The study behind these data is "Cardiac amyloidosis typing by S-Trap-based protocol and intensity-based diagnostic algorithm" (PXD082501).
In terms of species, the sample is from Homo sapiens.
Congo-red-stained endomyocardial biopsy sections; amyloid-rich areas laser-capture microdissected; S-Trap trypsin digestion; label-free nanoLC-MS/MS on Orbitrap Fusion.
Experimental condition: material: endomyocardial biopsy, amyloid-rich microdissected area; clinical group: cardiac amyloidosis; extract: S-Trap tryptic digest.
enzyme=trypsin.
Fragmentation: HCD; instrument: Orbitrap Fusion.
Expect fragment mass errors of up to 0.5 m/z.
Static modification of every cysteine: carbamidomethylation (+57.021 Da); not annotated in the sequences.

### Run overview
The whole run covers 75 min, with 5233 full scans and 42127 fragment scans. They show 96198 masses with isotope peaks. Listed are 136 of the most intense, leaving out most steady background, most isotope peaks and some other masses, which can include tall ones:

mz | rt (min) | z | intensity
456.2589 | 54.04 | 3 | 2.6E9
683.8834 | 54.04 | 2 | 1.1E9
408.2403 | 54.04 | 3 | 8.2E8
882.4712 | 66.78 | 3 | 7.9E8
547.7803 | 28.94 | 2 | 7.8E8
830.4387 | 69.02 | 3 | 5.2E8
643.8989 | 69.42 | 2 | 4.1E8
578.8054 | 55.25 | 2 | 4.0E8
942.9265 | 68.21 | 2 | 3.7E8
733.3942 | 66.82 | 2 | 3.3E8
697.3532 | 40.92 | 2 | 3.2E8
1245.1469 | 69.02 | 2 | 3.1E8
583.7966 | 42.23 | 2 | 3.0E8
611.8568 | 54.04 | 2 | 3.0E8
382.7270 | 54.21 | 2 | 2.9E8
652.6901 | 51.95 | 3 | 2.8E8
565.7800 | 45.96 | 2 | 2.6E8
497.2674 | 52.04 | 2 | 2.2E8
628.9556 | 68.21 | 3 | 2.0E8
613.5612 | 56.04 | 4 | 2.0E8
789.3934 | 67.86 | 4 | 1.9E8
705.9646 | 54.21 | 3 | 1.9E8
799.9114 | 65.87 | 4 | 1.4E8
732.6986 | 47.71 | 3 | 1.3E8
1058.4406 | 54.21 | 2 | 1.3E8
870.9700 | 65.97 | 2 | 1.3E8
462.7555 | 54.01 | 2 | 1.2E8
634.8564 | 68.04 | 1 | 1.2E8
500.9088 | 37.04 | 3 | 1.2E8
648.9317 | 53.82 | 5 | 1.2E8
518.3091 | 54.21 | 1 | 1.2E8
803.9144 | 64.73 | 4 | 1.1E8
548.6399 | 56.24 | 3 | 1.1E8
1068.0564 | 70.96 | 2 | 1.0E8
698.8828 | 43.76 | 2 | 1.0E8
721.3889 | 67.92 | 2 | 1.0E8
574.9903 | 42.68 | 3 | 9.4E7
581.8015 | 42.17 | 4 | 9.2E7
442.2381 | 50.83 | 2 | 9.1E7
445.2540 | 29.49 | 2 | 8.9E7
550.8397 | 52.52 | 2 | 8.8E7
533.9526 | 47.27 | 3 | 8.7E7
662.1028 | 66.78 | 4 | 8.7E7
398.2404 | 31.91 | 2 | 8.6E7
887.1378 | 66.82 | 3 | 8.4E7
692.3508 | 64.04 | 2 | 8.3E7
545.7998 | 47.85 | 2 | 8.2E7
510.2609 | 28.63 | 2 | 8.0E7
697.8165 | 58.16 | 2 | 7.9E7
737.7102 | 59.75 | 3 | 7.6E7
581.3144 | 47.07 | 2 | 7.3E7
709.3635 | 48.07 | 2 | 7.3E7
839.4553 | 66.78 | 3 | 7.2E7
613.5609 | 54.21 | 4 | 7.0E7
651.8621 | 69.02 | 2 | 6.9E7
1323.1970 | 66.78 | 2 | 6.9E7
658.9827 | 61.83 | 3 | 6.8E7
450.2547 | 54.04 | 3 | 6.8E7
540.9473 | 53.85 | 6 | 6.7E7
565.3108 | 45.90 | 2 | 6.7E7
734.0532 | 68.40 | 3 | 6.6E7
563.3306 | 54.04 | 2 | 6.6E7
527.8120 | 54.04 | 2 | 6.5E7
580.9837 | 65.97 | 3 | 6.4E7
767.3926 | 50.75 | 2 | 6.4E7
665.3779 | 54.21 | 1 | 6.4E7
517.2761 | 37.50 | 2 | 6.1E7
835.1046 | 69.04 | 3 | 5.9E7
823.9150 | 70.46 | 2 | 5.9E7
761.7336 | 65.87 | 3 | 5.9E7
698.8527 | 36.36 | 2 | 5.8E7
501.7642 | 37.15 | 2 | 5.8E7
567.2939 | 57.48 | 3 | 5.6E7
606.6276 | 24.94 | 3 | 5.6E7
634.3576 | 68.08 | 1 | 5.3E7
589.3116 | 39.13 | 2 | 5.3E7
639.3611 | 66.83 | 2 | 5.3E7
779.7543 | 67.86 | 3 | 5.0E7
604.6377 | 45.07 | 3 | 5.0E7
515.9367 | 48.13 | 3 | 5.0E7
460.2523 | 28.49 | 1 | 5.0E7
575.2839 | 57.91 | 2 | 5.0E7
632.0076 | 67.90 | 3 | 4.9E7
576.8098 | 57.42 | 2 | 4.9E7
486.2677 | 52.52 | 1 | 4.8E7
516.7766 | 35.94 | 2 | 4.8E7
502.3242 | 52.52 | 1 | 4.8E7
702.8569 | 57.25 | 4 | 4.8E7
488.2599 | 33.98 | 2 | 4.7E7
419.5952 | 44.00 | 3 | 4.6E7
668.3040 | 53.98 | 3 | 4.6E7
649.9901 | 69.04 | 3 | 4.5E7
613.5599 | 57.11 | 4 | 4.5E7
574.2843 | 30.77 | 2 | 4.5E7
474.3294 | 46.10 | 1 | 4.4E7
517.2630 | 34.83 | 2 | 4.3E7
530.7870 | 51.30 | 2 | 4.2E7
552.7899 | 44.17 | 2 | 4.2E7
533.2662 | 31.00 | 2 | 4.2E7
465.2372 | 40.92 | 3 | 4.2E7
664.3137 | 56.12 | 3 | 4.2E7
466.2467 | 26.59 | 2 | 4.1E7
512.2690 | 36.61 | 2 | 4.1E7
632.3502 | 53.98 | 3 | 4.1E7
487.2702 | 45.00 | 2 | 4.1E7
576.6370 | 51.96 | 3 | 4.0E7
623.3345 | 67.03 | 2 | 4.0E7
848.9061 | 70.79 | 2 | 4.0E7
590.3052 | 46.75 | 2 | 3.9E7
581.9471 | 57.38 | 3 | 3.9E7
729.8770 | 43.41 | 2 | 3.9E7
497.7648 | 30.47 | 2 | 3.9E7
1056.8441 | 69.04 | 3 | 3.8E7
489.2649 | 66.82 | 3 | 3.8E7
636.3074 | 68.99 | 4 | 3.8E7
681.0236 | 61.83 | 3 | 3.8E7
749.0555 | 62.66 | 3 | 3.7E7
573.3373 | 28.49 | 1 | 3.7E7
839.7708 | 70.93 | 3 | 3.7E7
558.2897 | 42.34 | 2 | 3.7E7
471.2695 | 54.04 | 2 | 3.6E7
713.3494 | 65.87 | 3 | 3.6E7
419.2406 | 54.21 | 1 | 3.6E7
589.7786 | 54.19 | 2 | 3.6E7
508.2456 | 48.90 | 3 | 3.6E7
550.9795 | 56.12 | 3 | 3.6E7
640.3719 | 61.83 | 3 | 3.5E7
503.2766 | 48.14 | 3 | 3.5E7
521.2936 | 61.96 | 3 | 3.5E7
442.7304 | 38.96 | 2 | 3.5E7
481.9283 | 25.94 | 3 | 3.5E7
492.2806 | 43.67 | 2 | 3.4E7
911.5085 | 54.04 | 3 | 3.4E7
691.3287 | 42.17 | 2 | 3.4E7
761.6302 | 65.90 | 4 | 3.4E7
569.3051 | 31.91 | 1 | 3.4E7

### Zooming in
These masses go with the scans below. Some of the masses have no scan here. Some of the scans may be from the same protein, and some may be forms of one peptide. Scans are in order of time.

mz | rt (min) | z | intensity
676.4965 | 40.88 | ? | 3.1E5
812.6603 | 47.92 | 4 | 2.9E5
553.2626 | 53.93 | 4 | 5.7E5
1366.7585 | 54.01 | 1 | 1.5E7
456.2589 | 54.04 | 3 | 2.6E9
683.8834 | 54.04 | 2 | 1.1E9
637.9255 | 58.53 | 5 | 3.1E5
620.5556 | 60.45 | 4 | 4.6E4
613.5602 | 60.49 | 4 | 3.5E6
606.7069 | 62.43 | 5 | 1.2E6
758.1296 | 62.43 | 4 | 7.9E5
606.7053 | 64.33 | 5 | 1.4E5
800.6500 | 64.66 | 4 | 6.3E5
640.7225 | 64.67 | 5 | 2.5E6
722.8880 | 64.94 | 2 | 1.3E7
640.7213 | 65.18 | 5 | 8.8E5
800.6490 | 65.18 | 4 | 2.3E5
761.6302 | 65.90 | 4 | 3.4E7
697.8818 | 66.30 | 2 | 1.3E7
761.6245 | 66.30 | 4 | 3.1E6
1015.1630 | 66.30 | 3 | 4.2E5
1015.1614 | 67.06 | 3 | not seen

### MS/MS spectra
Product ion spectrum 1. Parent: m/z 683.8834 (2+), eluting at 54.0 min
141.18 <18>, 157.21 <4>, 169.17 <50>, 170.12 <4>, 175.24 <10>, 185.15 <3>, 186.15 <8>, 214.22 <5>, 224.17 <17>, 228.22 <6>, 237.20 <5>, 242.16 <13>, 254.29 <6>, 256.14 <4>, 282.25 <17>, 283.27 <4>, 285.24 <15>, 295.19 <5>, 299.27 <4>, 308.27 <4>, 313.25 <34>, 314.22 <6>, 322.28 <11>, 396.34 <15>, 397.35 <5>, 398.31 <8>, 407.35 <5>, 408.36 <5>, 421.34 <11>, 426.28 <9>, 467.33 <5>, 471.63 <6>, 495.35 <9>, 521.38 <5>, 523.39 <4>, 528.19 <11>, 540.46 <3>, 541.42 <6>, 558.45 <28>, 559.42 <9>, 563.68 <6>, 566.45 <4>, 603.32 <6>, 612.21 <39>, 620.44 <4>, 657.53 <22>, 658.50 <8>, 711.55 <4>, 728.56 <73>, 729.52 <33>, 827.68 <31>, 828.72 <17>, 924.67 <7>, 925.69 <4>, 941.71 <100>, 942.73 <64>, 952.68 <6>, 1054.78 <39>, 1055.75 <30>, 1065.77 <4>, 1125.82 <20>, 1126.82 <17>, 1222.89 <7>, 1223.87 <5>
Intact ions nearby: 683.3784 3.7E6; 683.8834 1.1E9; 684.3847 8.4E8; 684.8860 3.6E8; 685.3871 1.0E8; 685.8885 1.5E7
What each peak is:
  175.24 y1
  322.28 y2
  421.34 y3
  558.45 y4
  657.53 y5
  728.56 y6
  827.68 y7
  941.71 y8
  471.63 y8²⁺
  1054.78 y9
  528.19 y9²⁺
  1125.82 y10
  563.68 y10²⁺
  1222.89 y11
  612.21 y11²⁺
  242.16 b3
  313.25 b4
  426.28 b5
  157.21 y1-H2O
  541.42 y4-NH3
  711.55 y6-NH3
  924.67 y8-NH3
  224.17 b3-H2O
  295.19 b4-H2O
  408.36 b5-H2O
  523.39 b6-NH3
  214.22 a3
  285.24 a4
  398.31 a5
  559.42 y4 M+1
  658.50 y5 M+1
  729.52 y6 M+1
  828.72 y7 M+1
  925.69 y8-NH3 M+1
  942.73 y8 M+1
  1055.75 y9 M+1
  1126.82 y10 M+1
  1223.87 y11 M+1
Candidate: GSPAINVAVHVFR (0.99)

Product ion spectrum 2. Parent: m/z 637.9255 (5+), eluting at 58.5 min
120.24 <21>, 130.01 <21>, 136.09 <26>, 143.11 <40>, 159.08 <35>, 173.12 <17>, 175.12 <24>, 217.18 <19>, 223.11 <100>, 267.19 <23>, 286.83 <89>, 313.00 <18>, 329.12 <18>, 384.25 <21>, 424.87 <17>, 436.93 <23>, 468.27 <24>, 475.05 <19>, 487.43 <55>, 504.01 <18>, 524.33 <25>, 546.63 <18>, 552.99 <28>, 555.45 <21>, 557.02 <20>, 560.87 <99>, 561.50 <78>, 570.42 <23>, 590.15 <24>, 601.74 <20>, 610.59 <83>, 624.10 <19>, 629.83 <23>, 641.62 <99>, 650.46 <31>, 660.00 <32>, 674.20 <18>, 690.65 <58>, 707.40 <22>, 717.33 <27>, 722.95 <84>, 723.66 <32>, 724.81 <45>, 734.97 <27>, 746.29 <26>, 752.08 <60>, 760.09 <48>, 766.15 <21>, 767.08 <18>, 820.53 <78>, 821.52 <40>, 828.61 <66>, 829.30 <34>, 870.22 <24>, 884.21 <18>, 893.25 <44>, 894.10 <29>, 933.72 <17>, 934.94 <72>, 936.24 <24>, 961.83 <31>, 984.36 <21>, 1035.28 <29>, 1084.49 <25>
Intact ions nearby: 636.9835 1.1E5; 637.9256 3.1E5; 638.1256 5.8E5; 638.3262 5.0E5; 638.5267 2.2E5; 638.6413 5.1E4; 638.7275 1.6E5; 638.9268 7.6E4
What each peak is:
  175.12 y1
  286.83 y5²⁺
  487.43 y9²⁺
  560.87 y10²⁺
  610.59 y11²⁺
  660.00 y12²⁺
  760.09 y14²⁺
  828.61 y15²⁺
  552.99 y15³⁺
  893.25 y16²⁺
  961.83 y17²⁺
  641.62 y17³⁺
  1035.28 y18²⁺
  690.65 y18³⁺
  722.95 y19³⁺
  752.08 y20³⁺
  650.46 b5
  820.53 b7
  934.94 b16²⁺
  984.36 b17²⁺
  468.27 y4-NH3
  223.11 a2
  436.93 y8²⁺ or b3
  120.24 F immonium
  136.09 Y immonium
  159.08 W immonium
  821.52 b7 M+1
Candidate: SYWK(+14.02)ALGISPFHEHAEVVFTANDSGPRR (0.80)

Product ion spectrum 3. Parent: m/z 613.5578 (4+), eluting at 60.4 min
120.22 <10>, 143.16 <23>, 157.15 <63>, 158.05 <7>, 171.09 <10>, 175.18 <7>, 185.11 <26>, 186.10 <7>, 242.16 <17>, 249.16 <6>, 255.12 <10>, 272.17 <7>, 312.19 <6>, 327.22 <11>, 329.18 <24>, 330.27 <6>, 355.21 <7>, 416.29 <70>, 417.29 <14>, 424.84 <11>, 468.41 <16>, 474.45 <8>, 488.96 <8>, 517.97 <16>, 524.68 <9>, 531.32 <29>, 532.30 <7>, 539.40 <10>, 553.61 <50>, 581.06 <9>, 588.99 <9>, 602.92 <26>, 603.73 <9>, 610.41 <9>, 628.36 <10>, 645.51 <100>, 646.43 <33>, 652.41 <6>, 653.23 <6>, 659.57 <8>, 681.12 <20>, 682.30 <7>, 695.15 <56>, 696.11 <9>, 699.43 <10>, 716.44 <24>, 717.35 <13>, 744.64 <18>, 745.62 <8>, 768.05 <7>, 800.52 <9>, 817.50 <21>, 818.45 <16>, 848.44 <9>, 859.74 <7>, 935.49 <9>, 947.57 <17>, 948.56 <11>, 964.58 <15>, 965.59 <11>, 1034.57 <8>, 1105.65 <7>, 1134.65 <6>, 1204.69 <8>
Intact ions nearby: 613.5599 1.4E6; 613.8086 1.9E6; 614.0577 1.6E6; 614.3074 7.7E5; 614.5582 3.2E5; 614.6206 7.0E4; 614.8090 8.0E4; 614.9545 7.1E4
What each peak is:
  175.18 y1
  272.17 y2
  329.18 y3
  416.29 y4
  531.32 y5
  716.44 y7
  817.50 y8
  964.58 y9
  1105.65 y20²⁺
  185.11 b2
  242.16 b3
  355.21 b4
  539.40 b6
  581.06 b11²⁺
  695.15 b13²⁺
  744.64 b14²⁺
  255.12 y2-NH3
  312.19 y3-NH3
  628.36 y6-NH3
  699.43 y7-NH3
  947.57 y9-NH3
  859.74 b16-H2O²⁺
  157.15 a2 or y1-H2O
  645.51 b12²⁺ or y6
  120.22 F immonium
  417.29 y4 M+1
  717.35 y7 M+1
  948.56 y9-NH3 M+1
  965.59 y9 M+1
Candidate: ALGISPFHEHAEVVFTANDSGPR (0.99)

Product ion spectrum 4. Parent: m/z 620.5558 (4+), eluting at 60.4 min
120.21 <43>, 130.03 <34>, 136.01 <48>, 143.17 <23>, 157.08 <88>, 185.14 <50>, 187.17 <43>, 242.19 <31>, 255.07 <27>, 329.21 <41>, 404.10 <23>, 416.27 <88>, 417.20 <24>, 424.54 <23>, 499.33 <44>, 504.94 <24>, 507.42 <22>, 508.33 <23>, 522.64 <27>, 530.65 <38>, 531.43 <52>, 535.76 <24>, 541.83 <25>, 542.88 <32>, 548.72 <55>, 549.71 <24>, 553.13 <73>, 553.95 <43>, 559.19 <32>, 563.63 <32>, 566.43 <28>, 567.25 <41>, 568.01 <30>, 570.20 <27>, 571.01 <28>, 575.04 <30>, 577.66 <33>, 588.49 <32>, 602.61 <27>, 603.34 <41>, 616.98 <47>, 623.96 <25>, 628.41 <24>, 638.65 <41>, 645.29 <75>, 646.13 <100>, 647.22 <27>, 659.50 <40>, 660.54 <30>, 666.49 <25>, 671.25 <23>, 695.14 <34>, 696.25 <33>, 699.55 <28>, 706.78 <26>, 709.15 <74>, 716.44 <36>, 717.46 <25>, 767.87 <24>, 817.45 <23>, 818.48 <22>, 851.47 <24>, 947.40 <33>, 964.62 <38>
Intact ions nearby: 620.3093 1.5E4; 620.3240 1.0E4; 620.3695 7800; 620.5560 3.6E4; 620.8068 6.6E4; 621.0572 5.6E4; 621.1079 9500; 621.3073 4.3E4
Compared with scan 3, the neutral mass is about 27.99 Da heavier. The peaks in common include that scan's b2, b3, y3, y4, y5, y7, y8 and y9. Moved by the same mass: that scan's b6 to 567.25.
What each peak is:
  329.21 y3
  416.27 y4
  531.43 y5
  645.29 y6
  716.44 y7
  817.45 y8
  964.62 y9
  638.65 y17³⁺
  185.14 b2
  242.19 b3
  567.25 b6
  851.47 b8
  659.50 b12²⁺
  255.07 y2-NH3
  157.08 a2 or y1-H2O
  709.15 b13²⁺ or y19³⁺
  120.21 F immonium
  417.20 y4 M+1
Candidate: ALGIS(+27.99)PFHEHAEVVFTANDSGPR (0.80)

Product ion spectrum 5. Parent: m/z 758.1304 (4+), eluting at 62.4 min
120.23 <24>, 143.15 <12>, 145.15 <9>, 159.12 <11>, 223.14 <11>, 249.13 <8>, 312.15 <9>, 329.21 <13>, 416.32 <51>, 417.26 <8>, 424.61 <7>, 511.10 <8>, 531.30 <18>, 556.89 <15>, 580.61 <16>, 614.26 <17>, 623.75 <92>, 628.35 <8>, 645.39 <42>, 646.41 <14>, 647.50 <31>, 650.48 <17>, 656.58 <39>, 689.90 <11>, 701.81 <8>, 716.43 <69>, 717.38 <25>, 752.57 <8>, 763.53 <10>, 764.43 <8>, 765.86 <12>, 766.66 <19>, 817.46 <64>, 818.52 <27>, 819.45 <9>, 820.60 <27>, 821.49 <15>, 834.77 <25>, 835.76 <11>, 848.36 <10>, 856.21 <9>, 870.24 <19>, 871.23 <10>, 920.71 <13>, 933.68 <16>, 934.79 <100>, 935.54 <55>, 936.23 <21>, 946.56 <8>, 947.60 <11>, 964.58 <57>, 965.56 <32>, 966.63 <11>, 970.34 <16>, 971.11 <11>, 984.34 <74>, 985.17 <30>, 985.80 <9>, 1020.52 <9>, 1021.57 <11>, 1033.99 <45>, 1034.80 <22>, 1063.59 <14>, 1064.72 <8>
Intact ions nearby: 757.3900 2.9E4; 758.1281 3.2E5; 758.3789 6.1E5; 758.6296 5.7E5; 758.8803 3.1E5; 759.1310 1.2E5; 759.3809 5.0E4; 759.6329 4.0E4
Relative to scan 3, this peptide measures about 578.29 Da heavier. The peaks in common include that scan's y3, y4, y5, y7, y8 and y9. Moved by the same mass, divided by the ion's charge: that scan's b2 to 763.53 (b6 here), b3 to 820.60 (b7 here), b4 to 933.68 (b8 here), b11²⁺ to 870.24 (b15²⁺ here), b13²⁺ to 984.34 (b17²⁺ here).
What each peak is:
  329.21 y3
  416.32 y4
  531.30 y5
  645.39 y6
  716.43 y7
  817.46 y8
  964.58 y9
  1063.59 y10
  650.48 b5
  763.53 b6
  820.60 b7
  933.68 b8
  1020.52 b9
  834.77 b14²⁺
  870.24 b15²⁺
  934.79 b16²⁺
  623.75 b16³⁺
  984.34 b17²⁺
  656.58 b17³⁺
  1033.99 b18²⁺
  628.35 y6-NH3
  946.56 y9-H2O
  223.14 a2
  120.23 F immonium
  159.12 W immonium
  417.26 y4 M+1
  646.41 y6 M+1
  717.38 y7 M+1
  818.52 y8 M+1
  821.49 b7 M+1
  965.56 y9 M+1
  1064.72 y10 M+1
Candidate: SYWK(+14.02)ALGISPFHEHAEVVFTANDSGPR (0.80)

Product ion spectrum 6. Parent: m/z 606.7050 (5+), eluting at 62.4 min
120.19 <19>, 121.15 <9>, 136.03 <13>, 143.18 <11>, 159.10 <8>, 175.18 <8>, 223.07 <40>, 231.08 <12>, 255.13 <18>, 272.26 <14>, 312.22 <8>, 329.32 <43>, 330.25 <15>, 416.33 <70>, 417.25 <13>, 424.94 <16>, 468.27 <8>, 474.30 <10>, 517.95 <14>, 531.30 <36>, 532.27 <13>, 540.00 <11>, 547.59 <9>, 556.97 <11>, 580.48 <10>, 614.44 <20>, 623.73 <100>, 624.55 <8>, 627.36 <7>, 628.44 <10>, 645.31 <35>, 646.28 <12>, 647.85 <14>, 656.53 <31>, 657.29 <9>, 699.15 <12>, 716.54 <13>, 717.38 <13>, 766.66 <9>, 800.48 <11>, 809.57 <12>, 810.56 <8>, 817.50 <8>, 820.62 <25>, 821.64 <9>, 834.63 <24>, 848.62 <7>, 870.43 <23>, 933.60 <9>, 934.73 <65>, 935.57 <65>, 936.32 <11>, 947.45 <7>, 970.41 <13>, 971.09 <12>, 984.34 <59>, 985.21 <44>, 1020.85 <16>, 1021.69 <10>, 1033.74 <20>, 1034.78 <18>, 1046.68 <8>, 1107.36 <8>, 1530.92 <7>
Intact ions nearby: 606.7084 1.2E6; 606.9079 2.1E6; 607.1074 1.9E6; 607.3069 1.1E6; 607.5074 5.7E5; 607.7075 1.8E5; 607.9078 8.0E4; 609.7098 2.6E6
Against scan 3, the neutral mass is about 578.29 Da heavier. Recurring here: that scan's y1, y2, y3, y4, y5, y7 and y8. Moved by the same mass, divided by the ion's charge: scan 3's b3 to 820.62 (b7 here), b4 to 933.60 (b8 here), b11²⁺ to 870.43 (b15²⁺ here), b13²⁺ to 984.34 (b17²⁺ here), b14²⁺ to 1033.74 (b18²⁺ here).
What each peak is:
  175.18 y1
  272.26 y2
  329.32 y3
  416.33 y4
  531.30 y5
  645.31 y6
  716.54 y7
  817.50 y8
  820.62 b7
  933.60 b8
  1530.92 b13
  834.63 b14²⁺
  556.97 b14³⁺
  870.43 b15²⁺
  580.48 b15³⁺
  934.73 b16²⁺
  623.73 b16³⁺
  984.34 b17²⁺
  656.53 b17³⁺
  1033.74 b18²⁺
  1107.36 b19²⁺
  312.22 y3-NH3
  627.36 y6-H2O
  628.44 y6-NH3
  800.48 y8-NH3
  947.45 y9-NH3
  1046.68 y10-NH3
  223.07 a2
  120.19 F immonium
  136.03 Y immonium
  159.10 W immonium
  417.25 y4 M+1
  532.27 y5 M+1
  646.28 y6 M+1
  821.64 b7 M+1
Candidate: SYWK(+14.02)ALGISPFHEHAEVVFTANDSGPR (0.80)

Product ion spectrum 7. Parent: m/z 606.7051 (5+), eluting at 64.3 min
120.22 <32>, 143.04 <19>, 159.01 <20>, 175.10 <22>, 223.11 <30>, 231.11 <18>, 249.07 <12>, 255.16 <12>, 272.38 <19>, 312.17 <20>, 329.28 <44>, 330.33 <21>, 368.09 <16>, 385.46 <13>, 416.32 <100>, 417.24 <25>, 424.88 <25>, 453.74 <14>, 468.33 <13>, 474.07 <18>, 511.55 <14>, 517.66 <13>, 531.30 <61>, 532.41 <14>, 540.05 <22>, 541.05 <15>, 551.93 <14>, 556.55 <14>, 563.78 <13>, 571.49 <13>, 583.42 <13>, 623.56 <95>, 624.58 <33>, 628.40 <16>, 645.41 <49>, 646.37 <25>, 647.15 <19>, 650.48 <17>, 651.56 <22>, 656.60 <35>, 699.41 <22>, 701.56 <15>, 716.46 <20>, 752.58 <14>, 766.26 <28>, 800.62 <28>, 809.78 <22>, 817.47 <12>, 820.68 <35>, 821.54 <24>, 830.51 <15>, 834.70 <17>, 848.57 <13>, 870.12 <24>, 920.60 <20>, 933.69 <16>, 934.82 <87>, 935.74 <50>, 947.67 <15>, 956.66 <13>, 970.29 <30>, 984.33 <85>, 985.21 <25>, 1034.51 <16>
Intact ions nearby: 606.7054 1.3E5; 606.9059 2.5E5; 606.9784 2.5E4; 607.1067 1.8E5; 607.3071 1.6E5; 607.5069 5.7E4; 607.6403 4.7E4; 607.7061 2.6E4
Compared with scan 3, the neutral mass is about 578.29 Da heavier. Shared peaks include scan 3's y1, y2, y3, y4, y5, y7 and y8. Moved by the same mass, divided by the ion's charge: scan 3's b4 to 933.69 (b8 here), b11²⁺ to 870.12 (b15²⁺ here), b13²⁺ to 984.33 (b17²⁺ here).
What each peak is:
  175.10 y1
  272.38 y2
  329.28 y3
  416.32 y4
  531.30 y5
  645.41 y6
  716.46 y7
  817.47 y8
  650.48 b5
  933.69 b8
  701.56 b12²⁺
  834.70 b14²⁺
  870.12 b15²⁺
  934.82 b16²⁺
  623.56 b16³⁺
  984.33 b17²⁺
  656.60 b17³⁺
  699.41 y7-NH3
  223.11 a2
  120.22 F immonium
  417.24 y4 M+1
  532.41 y5 M+1
  646.37 y6 M+1
Candidate: SYWK(+14.02)ALGISPFHEHAEVVFTANDSGPR (0.80)

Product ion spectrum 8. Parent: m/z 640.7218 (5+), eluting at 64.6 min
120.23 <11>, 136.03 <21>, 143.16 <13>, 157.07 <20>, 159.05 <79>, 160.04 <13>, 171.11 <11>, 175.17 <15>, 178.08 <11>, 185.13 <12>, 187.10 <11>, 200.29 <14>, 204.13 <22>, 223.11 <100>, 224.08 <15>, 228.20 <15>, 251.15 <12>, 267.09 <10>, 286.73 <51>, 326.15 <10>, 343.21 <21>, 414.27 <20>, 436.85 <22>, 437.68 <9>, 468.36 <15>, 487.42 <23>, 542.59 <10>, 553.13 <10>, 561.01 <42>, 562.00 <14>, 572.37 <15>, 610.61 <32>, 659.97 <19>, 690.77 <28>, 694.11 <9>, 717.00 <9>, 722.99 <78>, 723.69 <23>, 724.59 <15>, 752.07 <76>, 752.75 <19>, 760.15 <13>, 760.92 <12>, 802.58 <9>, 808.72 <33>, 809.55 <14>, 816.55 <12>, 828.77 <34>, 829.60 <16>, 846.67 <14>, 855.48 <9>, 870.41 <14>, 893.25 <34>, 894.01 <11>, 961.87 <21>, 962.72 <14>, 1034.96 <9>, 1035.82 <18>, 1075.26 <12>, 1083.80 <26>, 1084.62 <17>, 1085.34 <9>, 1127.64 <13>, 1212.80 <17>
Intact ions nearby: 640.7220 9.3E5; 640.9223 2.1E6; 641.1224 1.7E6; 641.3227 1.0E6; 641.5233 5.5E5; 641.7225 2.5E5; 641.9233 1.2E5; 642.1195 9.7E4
What each peak is:
  175.17 y1
  572.37 y5
  286.73 y5²⁺
  487.42 y9²⁺
  561.01 y10²⁺
  610.61 y11²⁺
  659.97 y12²⁺
  760.15 y14²⁺
  828.77 y15²⁺
  893.25 y16²⁺
  961.87 y17²⁺
  1034.96 y18²⁺
  1083.80 y19²⁺
  722.99 y19³⁺
  752.07 y20³⁺
  808.72 y22³⁺
  251.15 b2
  157.07 y1-H2O
  468.36 y4-NH3
  855.48 y8-NH3
  223.11 a2
  120.23 F immonium
  136.03 Y immonium
  159.05 W immonium
Candidate: SYWK(+27.99)ALGISPFHEHAEVVFTANDSGPRR (0.70) / SYWKALGIS(+27.99)PFHEHAEVVFTANDSGPRR (0.05) / (+27.99)-SYWKALGISPFHEHAEVVFTANDSGPRR (0.05)
These differ only in where the modification sits.

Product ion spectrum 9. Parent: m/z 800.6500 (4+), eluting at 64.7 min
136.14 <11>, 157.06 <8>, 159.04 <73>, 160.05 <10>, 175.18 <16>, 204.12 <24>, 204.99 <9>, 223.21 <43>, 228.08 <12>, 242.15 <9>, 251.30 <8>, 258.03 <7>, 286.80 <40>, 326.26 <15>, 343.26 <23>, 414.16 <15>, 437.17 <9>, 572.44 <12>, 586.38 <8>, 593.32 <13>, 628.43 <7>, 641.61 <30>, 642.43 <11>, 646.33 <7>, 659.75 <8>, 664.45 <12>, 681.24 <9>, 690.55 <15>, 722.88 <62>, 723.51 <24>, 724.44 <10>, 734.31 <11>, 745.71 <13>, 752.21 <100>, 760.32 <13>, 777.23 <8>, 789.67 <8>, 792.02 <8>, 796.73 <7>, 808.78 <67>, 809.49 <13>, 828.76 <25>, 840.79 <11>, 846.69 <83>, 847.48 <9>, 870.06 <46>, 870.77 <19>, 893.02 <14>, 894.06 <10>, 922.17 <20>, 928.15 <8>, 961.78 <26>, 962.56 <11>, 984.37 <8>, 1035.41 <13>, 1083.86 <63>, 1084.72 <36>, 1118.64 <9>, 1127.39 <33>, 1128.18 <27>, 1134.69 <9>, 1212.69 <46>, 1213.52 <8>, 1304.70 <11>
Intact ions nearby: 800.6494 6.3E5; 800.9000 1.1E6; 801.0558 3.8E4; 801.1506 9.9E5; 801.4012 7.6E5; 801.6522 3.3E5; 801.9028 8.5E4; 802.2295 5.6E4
What each peak is:
  175.18 y1
  572.44 y5
  286.80 y5²⁺
  659.75 y12²⁺
  828.76 y15²⁺
  893.02 y16²⁺
  961.78 y17²⁺
  641.61 y17³⁺
  1035.41 y18²⁺
  690.55 y18³⁺
  1083.86 y19²⁺
  722.88 y19³⁺
  1127.39 y20²⁺
  789.67 y21³⁺
  808.78 y22³⁺
  870.06 y24³⁺
  922.17 y25³⁺
  251.30 b2
  437.17 b3
  593.32 b4
  664.45 b5
  777.23 b6
  157.06 y1-H2O
  646.33 b5-H2O
  223.21 a2
  760.32 b6-NH3 or y14²⁺
  136.14 Y immonium
  159.04 W immonium
Candidate: SYWK(+27.99)ALGISPFHEHAEVVFTANDSGPRR (0.85)

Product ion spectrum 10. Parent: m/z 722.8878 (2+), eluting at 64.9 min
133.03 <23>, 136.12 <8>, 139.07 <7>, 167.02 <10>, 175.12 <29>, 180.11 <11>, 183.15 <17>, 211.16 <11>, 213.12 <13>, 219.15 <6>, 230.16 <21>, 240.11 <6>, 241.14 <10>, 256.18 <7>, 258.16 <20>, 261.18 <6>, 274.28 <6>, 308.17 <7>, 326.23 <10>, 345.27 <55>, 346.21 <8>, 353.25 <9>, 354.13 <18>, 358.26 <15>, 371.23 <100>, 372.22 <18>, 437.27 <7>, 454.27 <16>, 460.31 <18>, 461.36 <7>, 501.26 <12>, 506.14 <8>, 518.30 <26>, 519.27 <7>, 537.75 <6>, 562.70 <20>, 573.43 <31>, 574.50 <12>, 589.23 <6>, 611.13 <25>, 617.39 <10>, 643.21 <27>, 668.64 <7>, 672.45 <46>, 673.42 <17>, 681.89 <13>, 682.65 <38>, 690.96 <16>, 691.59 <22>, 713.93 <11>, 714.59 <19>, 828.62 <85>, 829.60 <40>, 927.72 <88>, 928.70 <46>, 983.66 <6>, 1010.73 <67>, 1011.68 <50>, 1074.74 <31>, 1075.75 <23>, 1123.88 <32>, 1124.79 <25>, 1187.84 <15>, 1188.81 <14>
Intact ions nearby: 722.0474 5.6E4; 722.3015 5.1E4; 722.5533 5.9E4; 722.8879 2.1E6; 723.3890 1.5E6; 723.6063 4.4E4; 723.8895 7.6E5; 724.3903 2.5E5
What each peak is:
  175.12 y1
  274.28 y2
  345.27 y3
  460.31 y4
  573.43 y5
  672.45 y6
  828.62 y7
  927.72 y8
  1074.74 y9
  537.75 y9²⁺
  1187.84 y10
  643.21 y11²⁺
  258.16 b2
  371.23 b3
  518.30 b4
  617.39 b5
  256.18 y2-H2O
  240.11 b2-H2O
  241.14 b2-NH3
  353.25 b3-H2O
  501.26 b4-NH3
  133.03 a1
  230.16 a2
  589.23 a5
  713.93 prec-H2O²⁺
  372.22 b3 M+1
  461.36 y4 M+1
  519.27 b4 M+1
  574.50 y5 M+1
  673.42 y6 M+1
  829.60 y7 M+1
  928.70 y8 M+1
  1075.75 y9 M+1
  1188.81 y10 M+1
Candidate: CPLM(+15.99)VK(+27.99)VLDAVR (0.90)

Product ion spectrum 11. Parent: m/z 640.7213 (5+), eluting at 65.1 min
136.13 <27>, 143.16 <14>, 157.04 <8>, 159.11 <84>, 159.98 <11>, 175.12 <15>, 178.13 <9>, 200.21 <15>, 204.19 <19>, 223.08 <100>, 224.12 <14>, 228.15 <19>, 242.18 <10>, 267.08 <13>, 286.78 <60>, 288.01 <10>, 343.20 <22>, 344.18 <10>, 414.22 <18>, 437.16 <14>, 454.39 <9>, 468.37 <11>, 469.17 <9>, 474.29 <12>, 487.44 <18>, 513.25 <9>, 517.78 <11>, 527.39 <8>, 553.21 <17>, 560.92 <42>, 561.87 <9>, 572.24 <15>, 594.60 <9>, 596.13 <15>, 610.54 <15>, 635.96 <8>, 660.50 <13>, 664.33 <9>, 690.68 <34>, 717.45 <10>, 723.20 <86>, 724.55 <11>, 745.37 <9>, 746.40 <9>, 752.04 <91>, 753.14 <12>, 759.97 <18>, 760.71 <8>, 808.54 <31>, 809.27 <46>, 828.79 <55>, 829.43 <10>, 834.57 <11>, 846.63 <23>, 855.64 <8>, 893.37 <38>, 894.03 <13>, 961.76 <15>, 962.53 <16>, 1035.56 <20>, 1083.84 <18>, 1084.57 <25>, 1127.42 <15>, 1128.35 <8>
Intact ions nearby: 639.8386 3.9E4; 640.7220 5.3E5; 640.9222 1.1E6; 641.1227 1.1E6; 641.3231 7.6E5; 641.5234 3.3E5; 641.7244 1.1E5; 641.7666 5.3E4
Same neutral mass as scan 9, at another charge and at about the same time. Recurring here: that scan's y5²⁺, y15²⁺, y16²⁺, y17²⁺, y18³⁺, y19²⁺, y20²⁺ and y22³⁺.
What each peak is:
  175.12 y1
  572.24 y5
  286.78 y5²⁺
  487.44 y9²⁺
  560.92 y10²⁺
  610.54 y11²⁺
  724.55 y13²⁺
  759.97 y14²⁺
  828.79 y15²⁺
  893.37 y16²⁺
  961.76 y17²⁺
  690.68 y18³⁺
  1083.84 y19²⁺
  1127.42 y20²⁺
  752.04 y20³⁺
  808.54 y22³⁺
  437.16 b3
  664.33 b5
  834.57 b7
  474.29 b8²⁺
  517.78 b9²⁺
  223.08 a2
  136.13 Y immonium
  159.11 W immonium
Candidate: SYWK(+27.99)ALGISPFHEHAEVVFTANDSGPRR (0.70) / (+27.99)-SYWKALGISPFHEHAEVVFTANDSGPRR (0.05) / S(+27.99)YWKALGISPFHEHAEVVFTANDSGPRR (0.05)
These differ only in where the modification sits.

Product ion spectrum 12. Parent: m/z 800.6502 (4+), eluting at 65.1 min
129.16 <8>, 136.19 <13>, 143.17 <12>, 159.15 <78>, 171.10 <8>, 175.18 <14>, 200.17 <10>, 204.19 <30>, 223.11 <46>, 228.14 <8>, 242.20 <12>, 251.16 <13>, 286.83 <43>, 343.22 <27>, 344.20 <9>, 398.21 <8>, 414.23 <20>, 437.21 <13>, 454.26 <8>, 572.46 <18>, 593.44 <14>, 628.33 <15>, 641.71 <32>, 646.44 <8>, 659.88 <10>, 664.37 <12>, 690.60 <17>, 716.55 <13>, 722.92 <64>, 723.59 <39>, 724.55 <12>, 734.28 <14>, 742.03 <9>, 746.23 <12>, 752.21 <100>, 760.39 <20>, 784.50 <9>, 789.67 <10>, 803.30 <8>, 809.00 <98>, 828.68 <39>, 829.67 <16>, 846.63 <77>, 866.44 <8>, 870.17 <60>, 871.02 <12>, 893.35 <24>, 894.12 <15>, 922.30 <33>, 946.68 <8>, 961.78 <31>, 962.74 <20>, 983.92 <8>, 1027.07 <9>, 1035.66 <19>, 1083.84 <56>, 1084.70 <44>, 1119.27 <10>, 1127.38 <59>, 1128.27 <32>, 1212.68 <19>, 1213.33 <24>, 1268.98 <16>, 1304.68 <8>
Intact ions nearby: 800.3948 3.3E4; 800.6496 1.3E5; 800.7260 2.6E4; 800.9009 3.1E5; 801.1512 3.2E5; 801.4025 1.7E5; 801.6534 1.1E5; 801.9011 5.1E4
The same precursor as scan 9 and at about the same time. Shared peaks include scan 9's y17²⁺, y17³⁺, y18³⁺, y19²⁺, y19³⁺, y20²⁺, y21³⁺ and y24³⁺.
What each peak is:
  175.18 y1
  572.46 y5
  286.83 y5²⁺
  659.88 y12²⁺
  828.68 y15²⁺
  893.35 y16²⁺
  961.78 y17²⁺
  641.71 y17³⁺
  690.60 y18³⁺
  1083.84 y19²⁺
  722.92 y19³⁺
  1127.38 y20²⁺
  789.67 y21³⁺
  1268.98 y23²⁺
  870.17 y24³⁺
  983.92 y26³⁺
  251.16 b2
  437.21 b3
  593.44 b4
  664.37 b5
  628.33 b16³⁺
  646.44 b5-H2O
  223.11 a2
  760.39 b6-NH3 or y14²⁺
  136.19 Y immonium
  159.15 W immonium
Candidate: SYWK(+27.99)ALGISPFHEHAEVVFTANDSGPRR (0.85)

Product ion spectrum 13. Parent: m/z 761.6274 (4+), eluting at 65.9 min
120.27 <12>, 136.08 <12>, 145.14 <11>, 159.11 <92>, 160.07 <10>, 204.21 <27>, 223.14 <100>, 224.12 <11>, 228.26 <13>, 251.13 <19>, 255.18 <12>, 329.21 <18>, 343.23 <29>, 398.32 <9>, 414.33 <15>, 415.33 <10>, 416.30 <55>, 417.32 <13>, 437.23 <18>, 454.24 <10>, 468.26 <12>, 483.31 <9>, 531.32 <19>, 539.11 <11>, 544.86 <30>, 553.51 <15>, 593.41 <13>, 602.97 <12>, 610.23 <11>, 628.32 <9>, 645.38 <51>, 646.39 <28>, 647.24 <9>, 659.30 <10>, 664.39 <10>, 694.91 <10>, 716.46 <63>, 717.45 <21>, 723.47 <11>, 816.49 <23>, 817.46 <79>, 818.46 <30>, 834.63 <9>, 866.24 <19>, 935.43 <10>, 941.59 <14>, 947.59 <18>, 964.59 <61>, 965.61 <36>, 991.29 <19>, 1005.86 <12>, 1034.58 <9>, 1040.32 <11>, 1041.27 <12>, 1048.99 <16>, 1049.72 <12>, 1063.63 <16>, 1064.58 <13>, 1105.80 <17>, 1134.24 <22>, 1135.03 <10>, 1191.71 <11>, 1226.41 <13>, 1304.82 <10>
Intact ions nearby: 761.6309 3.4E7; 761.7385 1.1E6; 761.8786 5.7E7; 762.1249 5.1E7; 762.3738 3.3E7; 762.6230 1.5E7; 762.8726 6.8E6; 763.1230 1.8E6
Against scan 9, this peptide measures about 156.09 Da lighter. Shared peaks include scan 9's b2, b3, b4 and b5. Shifted by that mass, divided by the ion's charge: that scan's y5 to 416.30 (y4 here), y19²⁺ to 1005.86 (y18²⁺ here), y20²⁺ to 1048.99 (y19²⁺ here).
What each peak is:
  329.21 y3
  416.30 y4
  531.32 y5
  645.38 y6
  716.46 y7
  817.46 y8
  964.59 y9
  1063.63 y10
  1005.86 y18²⁺
  1048.99 y19²⁺
  1105.80 y20²⁺
  1134.24 y21²⁺
  1226.41 y23²⁺
  251.13 b2
  437.23 b3
  593.41 b4
  664.39 b5
  834.63 b7
  947.59 b8
  1034.58 b9
  941.59 b16²⁺
  991.29 b17²⁺
  255.18 y2-NH3
  398.32 y4-H2O
  816.49 b7-H2O
  223.14 a2
  628.32 y6-NH3 or b16³⁺
  120.27 F immonium
  136.08 Y immonium
  159.11 W immonium
  417.32 y4 M+1
  717.45 y7 M+1
  818.46 y8 M+1
  965.61 y9 M+1
  1064.58 y10 M+1
Candidate: SYWK(+27.99)ALGISPFHEHAEVVFTANDSGPR (0.85)

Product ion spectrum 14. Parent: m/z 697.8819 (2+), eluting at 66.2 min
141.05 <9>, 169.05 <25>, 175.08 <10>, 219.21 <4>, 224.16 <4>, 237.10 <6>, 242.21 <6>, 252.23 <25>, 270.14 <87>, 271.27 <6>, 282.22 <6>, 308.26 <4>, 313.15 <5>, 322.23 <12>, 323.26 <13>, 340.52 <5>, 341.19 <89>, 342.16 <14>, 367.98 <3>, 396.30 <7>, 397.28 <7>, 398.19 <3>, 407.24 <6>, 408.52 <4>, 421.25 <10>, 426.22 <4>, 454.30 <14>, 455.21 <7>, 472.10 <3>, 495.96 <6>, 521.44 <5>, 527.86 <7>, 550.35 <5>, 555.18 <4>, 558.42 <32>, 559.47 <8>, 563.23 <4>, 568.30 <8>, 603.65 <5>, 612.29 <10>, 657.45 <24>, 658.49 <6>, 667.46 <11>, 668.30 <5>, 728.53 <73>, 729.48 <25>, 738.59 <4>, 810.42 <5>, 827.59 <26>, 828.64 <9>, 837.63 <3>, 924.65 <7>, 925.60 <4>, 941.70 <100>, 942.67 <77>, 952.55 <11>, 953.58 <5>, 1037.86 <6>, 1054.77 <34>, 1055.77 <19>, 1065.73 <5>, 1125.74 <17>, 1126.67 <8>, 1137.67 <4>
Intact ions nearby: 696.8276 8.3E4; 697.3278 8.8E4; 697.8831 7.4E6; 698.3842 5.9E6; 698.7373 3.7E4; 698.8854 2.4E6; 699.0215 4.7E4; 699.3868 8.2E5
Compared with scan 1, this peptide measures about 28.00 Da heavier. Shared peaks include scan 1's y5, y6, y7, y8, y9, y9²⁺, y10 and y11²⁺. Shifted by that mass: scan 1's b3 to 270.14, b4 to 341.19, b5 to 454.30.
What each peak is:
  175.08 y1
  322.23 y2
  421.25 y3
  558.42 y4
  657.45 y5
  728.53 y6
  827.59 y7
  941.70 y8
  1054.77 y9
  527.86 y9²⁺
  1125.74 y10
  612.29 y11²⁺
  270.14 b3
  341.19 b4
  454.30 b5
  568.30 b6
  667.46 b7
  738.59 b8
  837.63 b9
  924.65 y8-NH3
  252.23 b3-H2O
  323.26 b4-H2O
  550.35 b6-H2O
  242.21 a3
  313.15 a4
  426.22 a5
  559.47 y4 M+1
  658.49 y5 M+1
  668.30 b7 M+1
  729.48 y6 M+1
  828.64 y7 M+1
  925.60 y8-NH3 M+1
  942.67 y8 M+1
  1055.77 y9 M+1
  1126.67 y10 M+1
Candidate: (+27.99)-GSPAINVAVHVFR (0.75) / GS(+27.99)PAINVAVHVFR (0.15)
These differ only in where the modification sits.

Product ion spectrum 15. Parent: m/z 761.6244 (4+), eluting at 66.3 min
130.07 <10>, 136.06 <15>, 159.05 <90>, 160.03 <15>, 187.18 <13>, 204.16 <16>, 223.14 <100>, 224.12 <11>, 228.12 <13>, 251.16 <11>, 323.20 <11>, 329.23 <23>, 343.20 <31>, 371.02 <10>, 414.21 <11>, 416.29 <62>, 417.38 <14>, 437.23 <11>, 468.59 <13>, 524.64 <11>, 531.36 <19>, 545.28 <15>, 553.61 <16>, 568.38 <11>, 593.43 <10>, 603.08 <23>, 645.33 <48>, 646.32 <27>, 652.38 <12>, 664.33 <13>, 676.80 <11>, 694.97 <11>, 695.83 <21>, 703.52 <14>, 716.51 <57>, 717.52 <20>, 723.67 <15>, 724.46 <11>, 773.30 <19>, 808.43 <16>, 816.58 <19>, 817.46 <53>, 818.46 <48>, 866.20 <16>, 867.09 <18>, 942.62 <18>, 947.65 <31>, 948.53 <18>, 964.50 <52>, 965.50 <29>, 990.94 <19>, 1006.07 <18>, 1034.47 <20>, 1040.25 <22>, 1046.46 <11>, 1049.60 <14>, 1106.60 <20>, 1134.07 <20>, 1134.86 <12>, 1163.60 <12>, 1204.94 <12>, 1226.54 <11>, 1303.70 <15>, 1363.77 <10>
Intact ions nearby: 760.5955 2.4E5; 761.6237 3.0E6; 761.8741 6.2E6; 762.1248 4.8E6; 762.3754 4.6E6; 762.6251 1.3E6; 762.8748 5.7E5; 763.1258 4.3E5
Same precursor as scan 13 and at about the same time. The peaks in common include scan 13's y4, y5, y6, y7, y8, y9, y21²⁺ and y23²⁺.
What each peak is:
  329.23 y3
  416.29 y4
  531.36 y5
  645.33 y6
  323.20 y6²⁺
  716.51 y7
  817.46 y8
  964.50 y9
  1134.07 y21²⁺
  1226.54 y23²⁺
  251.16 b2
  437.23 b3
  593.43 b4
  664.33 b5
  947.65 b8
  1034.47 b9
  990.94 b17²⁺
  223.14 a2
  136.06 Y immonium
  159.05 W immonium
  417.38 y4 M+1
  717.52 y7 M+1
  948.53 b8 M+1
  965.50 y9 M+1
Candidate: SYWK(+27.99)ALGISPFHEHAEVVFTANDSGPR (0.85)

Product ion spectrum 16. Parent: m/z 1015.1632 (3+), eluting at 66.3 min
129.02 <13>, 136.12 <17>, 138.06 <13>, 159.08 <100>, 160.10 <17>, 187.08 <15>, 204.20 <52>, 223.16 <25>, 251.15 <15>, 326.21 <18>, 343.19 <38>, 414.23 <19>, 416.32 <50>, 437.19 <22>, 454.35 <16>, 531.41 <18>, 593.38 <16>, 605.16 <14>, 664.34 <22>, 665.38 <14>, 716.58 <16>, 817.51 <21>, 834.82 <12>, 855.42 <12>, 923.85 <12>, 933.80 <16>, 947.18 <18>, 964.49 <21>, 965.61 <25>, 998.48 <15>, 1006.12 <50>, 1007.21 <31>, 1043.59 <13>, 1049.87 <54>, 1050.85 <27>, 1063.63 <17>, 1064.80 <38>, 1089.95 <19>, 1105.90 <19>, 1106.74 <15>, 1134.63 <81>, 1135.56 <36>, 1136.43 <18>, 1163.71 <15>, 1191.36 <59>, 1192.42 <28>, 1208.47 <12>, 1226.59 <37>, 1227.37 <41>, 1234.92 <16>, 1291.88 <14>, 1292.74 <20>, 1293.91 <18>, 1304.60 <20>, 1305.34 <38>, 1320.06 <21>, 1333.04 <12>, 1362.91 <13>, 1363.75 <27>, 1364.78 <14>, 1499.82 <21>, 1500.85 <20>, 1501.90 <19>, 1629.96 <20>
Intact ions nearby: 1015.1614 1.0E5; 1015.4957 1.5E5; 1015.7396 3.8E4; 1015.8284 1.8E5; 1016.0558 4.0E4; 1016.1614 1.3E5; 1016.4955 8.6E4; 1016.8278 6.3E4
The same neutral mass as scan 15, at another charge and at about the same time. The peaks in common include scan 15's b3, b4, b5, y4, y5, y8, y9 and y23²⁺.
What each peak is:
  416.32 y4
  531.41 y5
  817.51 y8
  964.49 y9
  1063.63 y10
  1499.82 y14
  1226.59 y23²⁺
  1304.60 y24²⁺
  251.15 b2
  437.19 b3
  593.38 b4
  664.34 b5
  223.16 a2
  1105.90 y20²⁺ or b19-NH3²⁺
  136.12 Y immonium
  159.08 W immonium
  1500.85 y14 M+1
Candidate: SYWK(+27.99)ALGISPFHEHAEVVFTANDSGPR (0.90)

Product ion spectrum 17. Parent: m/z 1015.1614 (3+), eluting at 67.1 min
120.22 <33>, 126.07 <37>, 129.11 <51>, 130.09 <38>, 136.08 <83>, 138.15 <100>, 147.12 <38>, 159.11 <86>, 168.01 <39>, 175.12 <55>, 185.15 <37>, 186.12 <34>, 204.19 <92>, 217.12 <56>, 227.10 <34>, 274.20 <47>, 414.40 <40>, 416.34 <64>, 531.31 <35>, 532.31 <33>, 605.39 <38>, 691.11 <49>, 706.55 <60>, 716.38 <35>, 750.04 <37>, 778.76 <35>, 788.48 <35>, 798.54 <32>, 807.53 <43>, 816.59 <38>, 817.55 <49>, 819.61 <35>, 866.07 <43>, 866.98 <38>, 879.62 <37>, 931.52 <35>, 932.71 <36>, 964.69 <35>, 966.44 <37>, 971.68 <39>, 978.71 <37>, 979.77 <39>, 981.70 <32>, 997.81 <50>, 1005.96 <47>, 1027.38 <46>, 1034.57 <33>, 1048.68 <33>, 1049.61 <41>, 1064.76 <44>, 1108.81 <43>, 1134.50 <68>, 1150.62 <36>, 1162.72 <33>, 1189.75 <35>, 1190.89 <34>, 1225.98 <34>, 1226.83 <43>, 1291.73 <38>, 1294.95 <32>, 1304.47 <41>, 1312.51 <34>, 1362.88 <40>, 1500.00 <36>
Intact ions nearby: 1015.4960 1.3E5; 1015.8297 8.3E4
What each peak is:
  175.12 y1
  416.34 y4
  531.31 y5
  716.38 y7
  817.55 y8
  964.69 y9
  1162.72 y11
  1291.73 y12
  1362.88 y13
  1500.00 y14
  1005.96 y18²⁺
  1134.50 y21²⁺
  1304.47 y24²⁺
  1034.57 b9
  120.22 F immonium
  136.08 Y immonium
  159.11 W immonium
Candidate: SYWK(+27.99)ALGISPFHEHAEVVFTANDSGPR (0.40) / S(+27.99)YWKALGISPFHEHAEVVFTANDSGPR (0.25) / (+27.99)-SYWKALGISPFHEHAEVVFTANDSGPR (0.20)
These differ only in where the modification sits.

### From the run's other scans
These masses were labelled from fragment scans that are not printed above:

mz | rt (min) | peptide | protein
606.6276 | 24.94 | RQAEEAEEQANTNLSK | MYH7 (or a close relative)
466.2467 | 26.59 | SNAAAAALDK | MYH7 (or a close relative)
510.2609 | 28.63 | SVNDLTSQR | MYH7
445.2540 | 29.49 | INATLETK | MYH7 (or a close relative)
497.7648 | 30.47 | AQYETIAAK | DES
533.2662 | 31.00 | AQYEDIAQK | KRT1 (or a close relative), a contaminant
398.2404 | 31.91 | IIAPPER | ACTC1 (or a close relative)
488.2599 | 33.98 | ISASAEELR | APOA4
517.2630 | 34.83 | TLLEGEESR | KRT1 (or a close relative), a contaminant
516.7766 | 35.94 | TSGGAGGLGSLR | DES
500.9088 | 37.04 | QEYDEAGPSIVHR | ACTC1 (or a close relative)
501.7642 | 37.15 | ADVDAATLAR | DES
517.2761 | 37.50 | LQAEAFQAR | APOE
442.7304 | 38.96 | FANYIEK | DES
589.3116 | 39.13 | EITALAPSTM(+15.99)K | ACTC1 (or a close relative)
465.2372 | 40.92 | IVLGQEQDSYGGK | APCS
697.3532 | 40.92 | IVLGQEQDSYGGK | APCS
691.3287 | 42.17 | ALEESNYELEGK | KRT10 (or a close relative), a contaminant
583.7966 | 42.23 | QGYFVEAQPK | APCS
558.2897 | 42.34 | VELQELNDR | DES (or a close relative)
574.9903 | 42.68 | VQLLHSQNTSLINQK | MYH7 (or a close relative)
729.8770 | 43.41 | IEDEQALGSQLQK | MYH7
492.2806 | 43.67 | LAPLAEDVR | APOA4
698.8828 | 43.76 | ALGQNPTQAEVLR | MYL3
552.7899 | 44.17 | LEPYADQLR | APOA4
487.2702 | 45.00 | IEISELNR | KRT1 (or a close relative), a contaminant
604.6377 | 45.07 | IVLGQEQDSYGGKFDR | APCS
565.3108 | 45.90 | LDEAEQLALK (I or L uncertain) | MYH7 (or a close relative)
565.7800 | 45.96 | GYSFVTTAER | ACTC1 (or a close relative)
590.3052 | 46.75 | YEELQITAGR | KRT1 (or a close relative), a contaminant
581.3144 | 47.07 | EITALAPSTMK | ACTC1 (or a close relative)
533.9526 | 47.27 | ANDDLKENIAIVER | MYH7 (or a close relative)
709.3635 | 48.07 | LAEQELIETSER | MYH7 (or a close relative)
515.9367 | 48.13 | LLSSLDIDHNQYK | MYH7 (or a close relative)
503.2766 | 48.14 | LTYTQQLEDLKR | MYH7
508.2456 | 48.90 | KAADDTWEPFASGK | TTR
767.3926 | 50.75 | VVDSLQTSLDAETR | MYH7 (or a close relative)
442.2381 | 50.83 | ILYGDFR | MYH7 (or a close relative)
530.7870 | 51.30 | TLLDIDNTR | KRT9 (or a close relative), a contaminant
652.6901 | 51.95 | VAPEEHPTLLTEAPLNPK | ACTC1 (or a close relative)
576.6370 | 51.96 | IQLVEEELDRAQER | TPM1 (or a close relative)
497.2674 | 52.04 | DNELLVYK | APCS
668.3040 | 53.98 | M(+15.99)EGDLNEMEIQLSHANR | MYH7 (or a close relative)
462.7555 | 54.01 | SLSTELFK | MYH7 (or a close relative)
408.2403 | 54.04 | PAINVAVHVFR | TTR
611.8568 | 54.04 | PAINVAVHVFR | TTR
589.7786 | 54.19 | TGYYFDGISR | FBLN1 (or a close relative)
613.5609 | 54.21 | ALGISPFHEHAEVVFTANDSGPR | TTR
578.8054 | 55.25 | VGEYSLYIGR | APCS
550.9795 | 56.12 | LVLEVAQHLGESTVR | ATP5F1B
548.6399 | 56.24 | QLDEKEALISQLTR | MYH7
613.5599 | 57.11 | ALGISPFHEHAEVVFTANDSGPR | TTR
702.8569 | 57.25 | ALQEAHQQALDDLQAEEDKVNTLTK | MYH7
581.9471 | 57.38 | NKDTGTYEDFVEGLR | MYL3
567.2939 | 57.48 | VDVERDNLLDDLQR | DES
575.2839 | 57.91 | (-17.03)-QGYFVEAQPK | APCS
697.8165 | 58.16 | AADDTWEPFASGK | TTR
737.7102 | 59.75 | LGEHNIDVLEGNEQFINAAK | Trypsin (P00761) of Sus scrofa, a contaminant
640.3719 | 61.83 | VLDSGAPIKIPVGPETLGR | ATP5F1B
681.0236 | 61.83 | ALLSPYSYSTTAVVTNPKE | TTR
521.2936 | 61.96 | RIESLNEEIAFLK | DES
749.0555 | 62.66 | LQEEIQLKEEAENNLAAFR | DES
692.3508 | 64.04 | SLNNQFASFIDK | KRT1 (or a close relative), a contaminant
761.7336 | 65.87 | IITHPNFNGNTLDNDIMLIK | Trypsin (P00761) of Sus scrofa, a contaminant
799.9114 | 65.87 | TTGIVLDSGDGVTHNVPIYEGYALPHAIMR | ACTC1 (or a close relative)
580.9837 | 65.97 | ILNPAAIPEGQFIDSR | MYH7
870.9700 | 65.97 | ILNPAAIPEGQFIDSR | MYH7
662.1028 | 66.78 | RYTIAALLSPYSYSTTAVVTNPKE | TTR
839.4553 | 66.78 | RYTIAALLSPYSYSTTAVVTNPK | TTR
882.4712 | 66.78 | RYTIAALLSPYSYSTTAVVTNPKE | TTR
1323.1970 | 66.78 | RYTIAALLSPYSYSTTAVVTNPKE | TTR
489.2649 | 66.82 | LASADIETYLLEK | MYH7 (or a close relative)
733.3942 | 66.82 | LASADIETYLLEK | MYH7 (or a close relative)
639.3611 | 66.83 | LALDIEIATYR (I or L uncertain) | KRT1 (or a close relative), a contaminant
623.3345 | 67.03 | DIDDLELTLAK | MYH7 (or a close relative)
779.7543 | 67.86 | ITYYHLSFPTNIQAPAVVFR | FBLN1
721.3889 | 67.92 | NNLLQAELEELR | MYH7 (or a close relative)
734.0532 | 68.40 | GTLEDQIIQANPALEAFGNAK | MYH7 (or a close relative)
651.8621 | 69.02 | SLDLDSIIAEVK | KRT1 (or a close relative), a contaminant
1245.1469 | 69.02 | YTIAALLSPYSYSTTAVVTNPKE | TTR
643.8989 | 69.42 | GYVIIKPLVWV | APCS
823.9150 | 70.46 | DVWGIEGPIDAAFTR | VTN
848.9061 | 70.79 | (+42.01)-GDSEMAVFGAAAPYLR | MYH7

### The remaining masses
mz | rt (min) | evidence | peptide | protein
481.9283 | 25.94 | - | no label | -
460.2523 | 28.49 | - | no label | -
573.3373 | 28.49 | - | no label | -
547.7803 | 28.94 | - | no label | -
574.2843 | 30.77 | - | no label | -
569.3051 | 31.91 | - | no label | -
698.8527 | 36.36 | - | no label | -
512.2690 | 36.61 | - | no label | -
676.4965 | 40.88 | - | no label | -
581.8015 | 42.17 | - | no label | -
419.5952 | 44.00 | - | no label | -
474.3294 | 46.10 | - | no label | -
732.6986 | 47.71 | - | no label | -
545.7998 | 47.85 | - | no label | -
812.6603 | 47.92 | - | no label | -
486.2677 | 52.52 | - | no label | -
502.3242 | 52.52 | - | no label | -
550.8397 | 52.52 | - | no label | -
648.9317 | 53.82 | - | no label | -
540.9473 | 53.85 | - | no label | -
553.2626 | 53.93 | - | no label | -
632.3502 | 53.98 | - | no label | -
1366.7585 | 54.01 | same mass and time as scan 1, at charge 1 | GSPAINVAVHVFR | TTR
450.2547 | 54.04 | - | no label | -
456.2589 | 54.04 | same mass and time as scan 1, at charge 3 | GSPAINVAVHVFR | TTR
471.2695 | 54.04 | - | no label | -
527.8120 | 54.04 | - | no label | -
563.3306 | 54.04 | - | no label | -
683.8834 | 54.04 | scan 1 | GSPAINVAVHVFR | TTR
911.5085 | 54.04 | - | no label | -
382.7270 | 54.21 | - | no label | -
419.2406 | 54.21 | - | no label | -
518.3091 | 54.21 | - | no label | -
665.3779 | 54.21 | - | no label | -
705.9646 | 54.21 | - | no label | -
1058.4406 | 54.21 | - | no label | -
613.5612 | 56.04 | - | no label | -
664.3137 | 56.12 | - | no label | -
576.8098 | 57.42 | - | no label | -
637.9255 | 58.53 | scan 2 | SYWK(+14.02)ALGISPFHEHAEVVFTANDSGPRR (uncertain) | TTR, if the peptide is right
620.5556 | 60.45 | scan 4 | ALGIS(+27.99)PFHEHAEVVFTANDSGPR (uncertain) | TTR, if the peptide is right
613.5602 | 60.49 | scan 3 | ALGISPFHEHAEVVFTANDSGPR | TTR
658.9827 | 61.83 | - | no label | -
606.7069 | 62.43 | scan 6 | SYWK(+14.02)ALGISPFHEHAEVVFTANDSGPR (uncertain) | TTR, if the peptide is right
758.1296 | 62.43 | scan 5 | SYWK(+14.02)ALGISPFHEHAEVVFTANDSGPR (uncertain) | TTR, if the peptide is right
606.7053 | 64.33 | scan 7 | SYWK(+14.02)ALGISPFHEHAEVVFTANDSGPR (uncertain) | TTR, if the peptide is right
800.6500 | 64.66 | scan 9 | SYWK(+27.99)ALGISPFHEHAEVVFTANDSGPRR | TTR
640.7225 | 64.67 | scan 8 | SYWK(+27.99)ALGISPFHEHAEVVFTANDSGPRR (uncertain) | TTR, if the peptide is right
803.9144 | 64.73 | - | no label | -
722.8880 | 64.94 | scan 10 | CPLM(+15.99)VK(+27.99)VLDAVR | TTR
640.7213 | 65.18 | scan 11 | SYWK(+27.99)ALGISPFHEHAEVVFTANDSGPRR (site uncertain) | TTR
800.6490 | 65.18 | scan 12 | SYWK(+27.99)ALGISPFHEHAEVVFTANDSGPRR | TTR
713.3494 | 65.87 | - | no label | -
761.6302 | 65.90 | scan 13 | SYWK(+27.99)ALGISPFHEHAEVVFTANDSGPR | TTR
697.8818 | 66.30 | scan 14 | (+27.99)-GSPAINVAVHVFR (site uncertain) | TTR
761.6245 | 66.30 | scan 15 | SYWK(+27.99)ALGISPFHEHAEVVFTANDSGPR | TTR
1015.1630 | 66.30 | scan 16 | SYWK(+27.99)ALGISPFHEHAEVVFTANDSGPR | TTR
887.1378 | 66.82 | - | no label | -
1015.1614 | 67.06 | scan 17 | SYWK(+27.99)ALGISPFHEHAEVVFTANDSGPR (site uncertain) | TTR
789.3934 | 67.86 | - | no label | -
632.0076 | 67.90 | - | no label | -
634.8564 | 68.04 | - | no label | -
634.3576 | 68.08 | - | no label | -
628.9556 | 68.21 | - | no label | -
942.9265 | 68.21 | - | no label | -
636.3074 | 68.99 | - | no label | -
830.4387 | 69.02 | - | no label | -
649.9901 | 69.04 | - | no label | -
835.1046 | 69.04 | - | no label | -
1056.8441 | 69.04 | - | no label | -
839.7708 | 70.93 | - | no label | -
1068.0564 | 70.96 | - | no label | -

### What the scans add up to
- Scans 1, 3, 9, 10, 11, 12, 13, 14, 15, 16 and 17: 5 peptides of Transthyretin (TTR, P02766). These scans cover residues 30-54 and 97-124 of its 147 residues. Scans 2, 4, 5, 6, 7 and 8 may belong here too.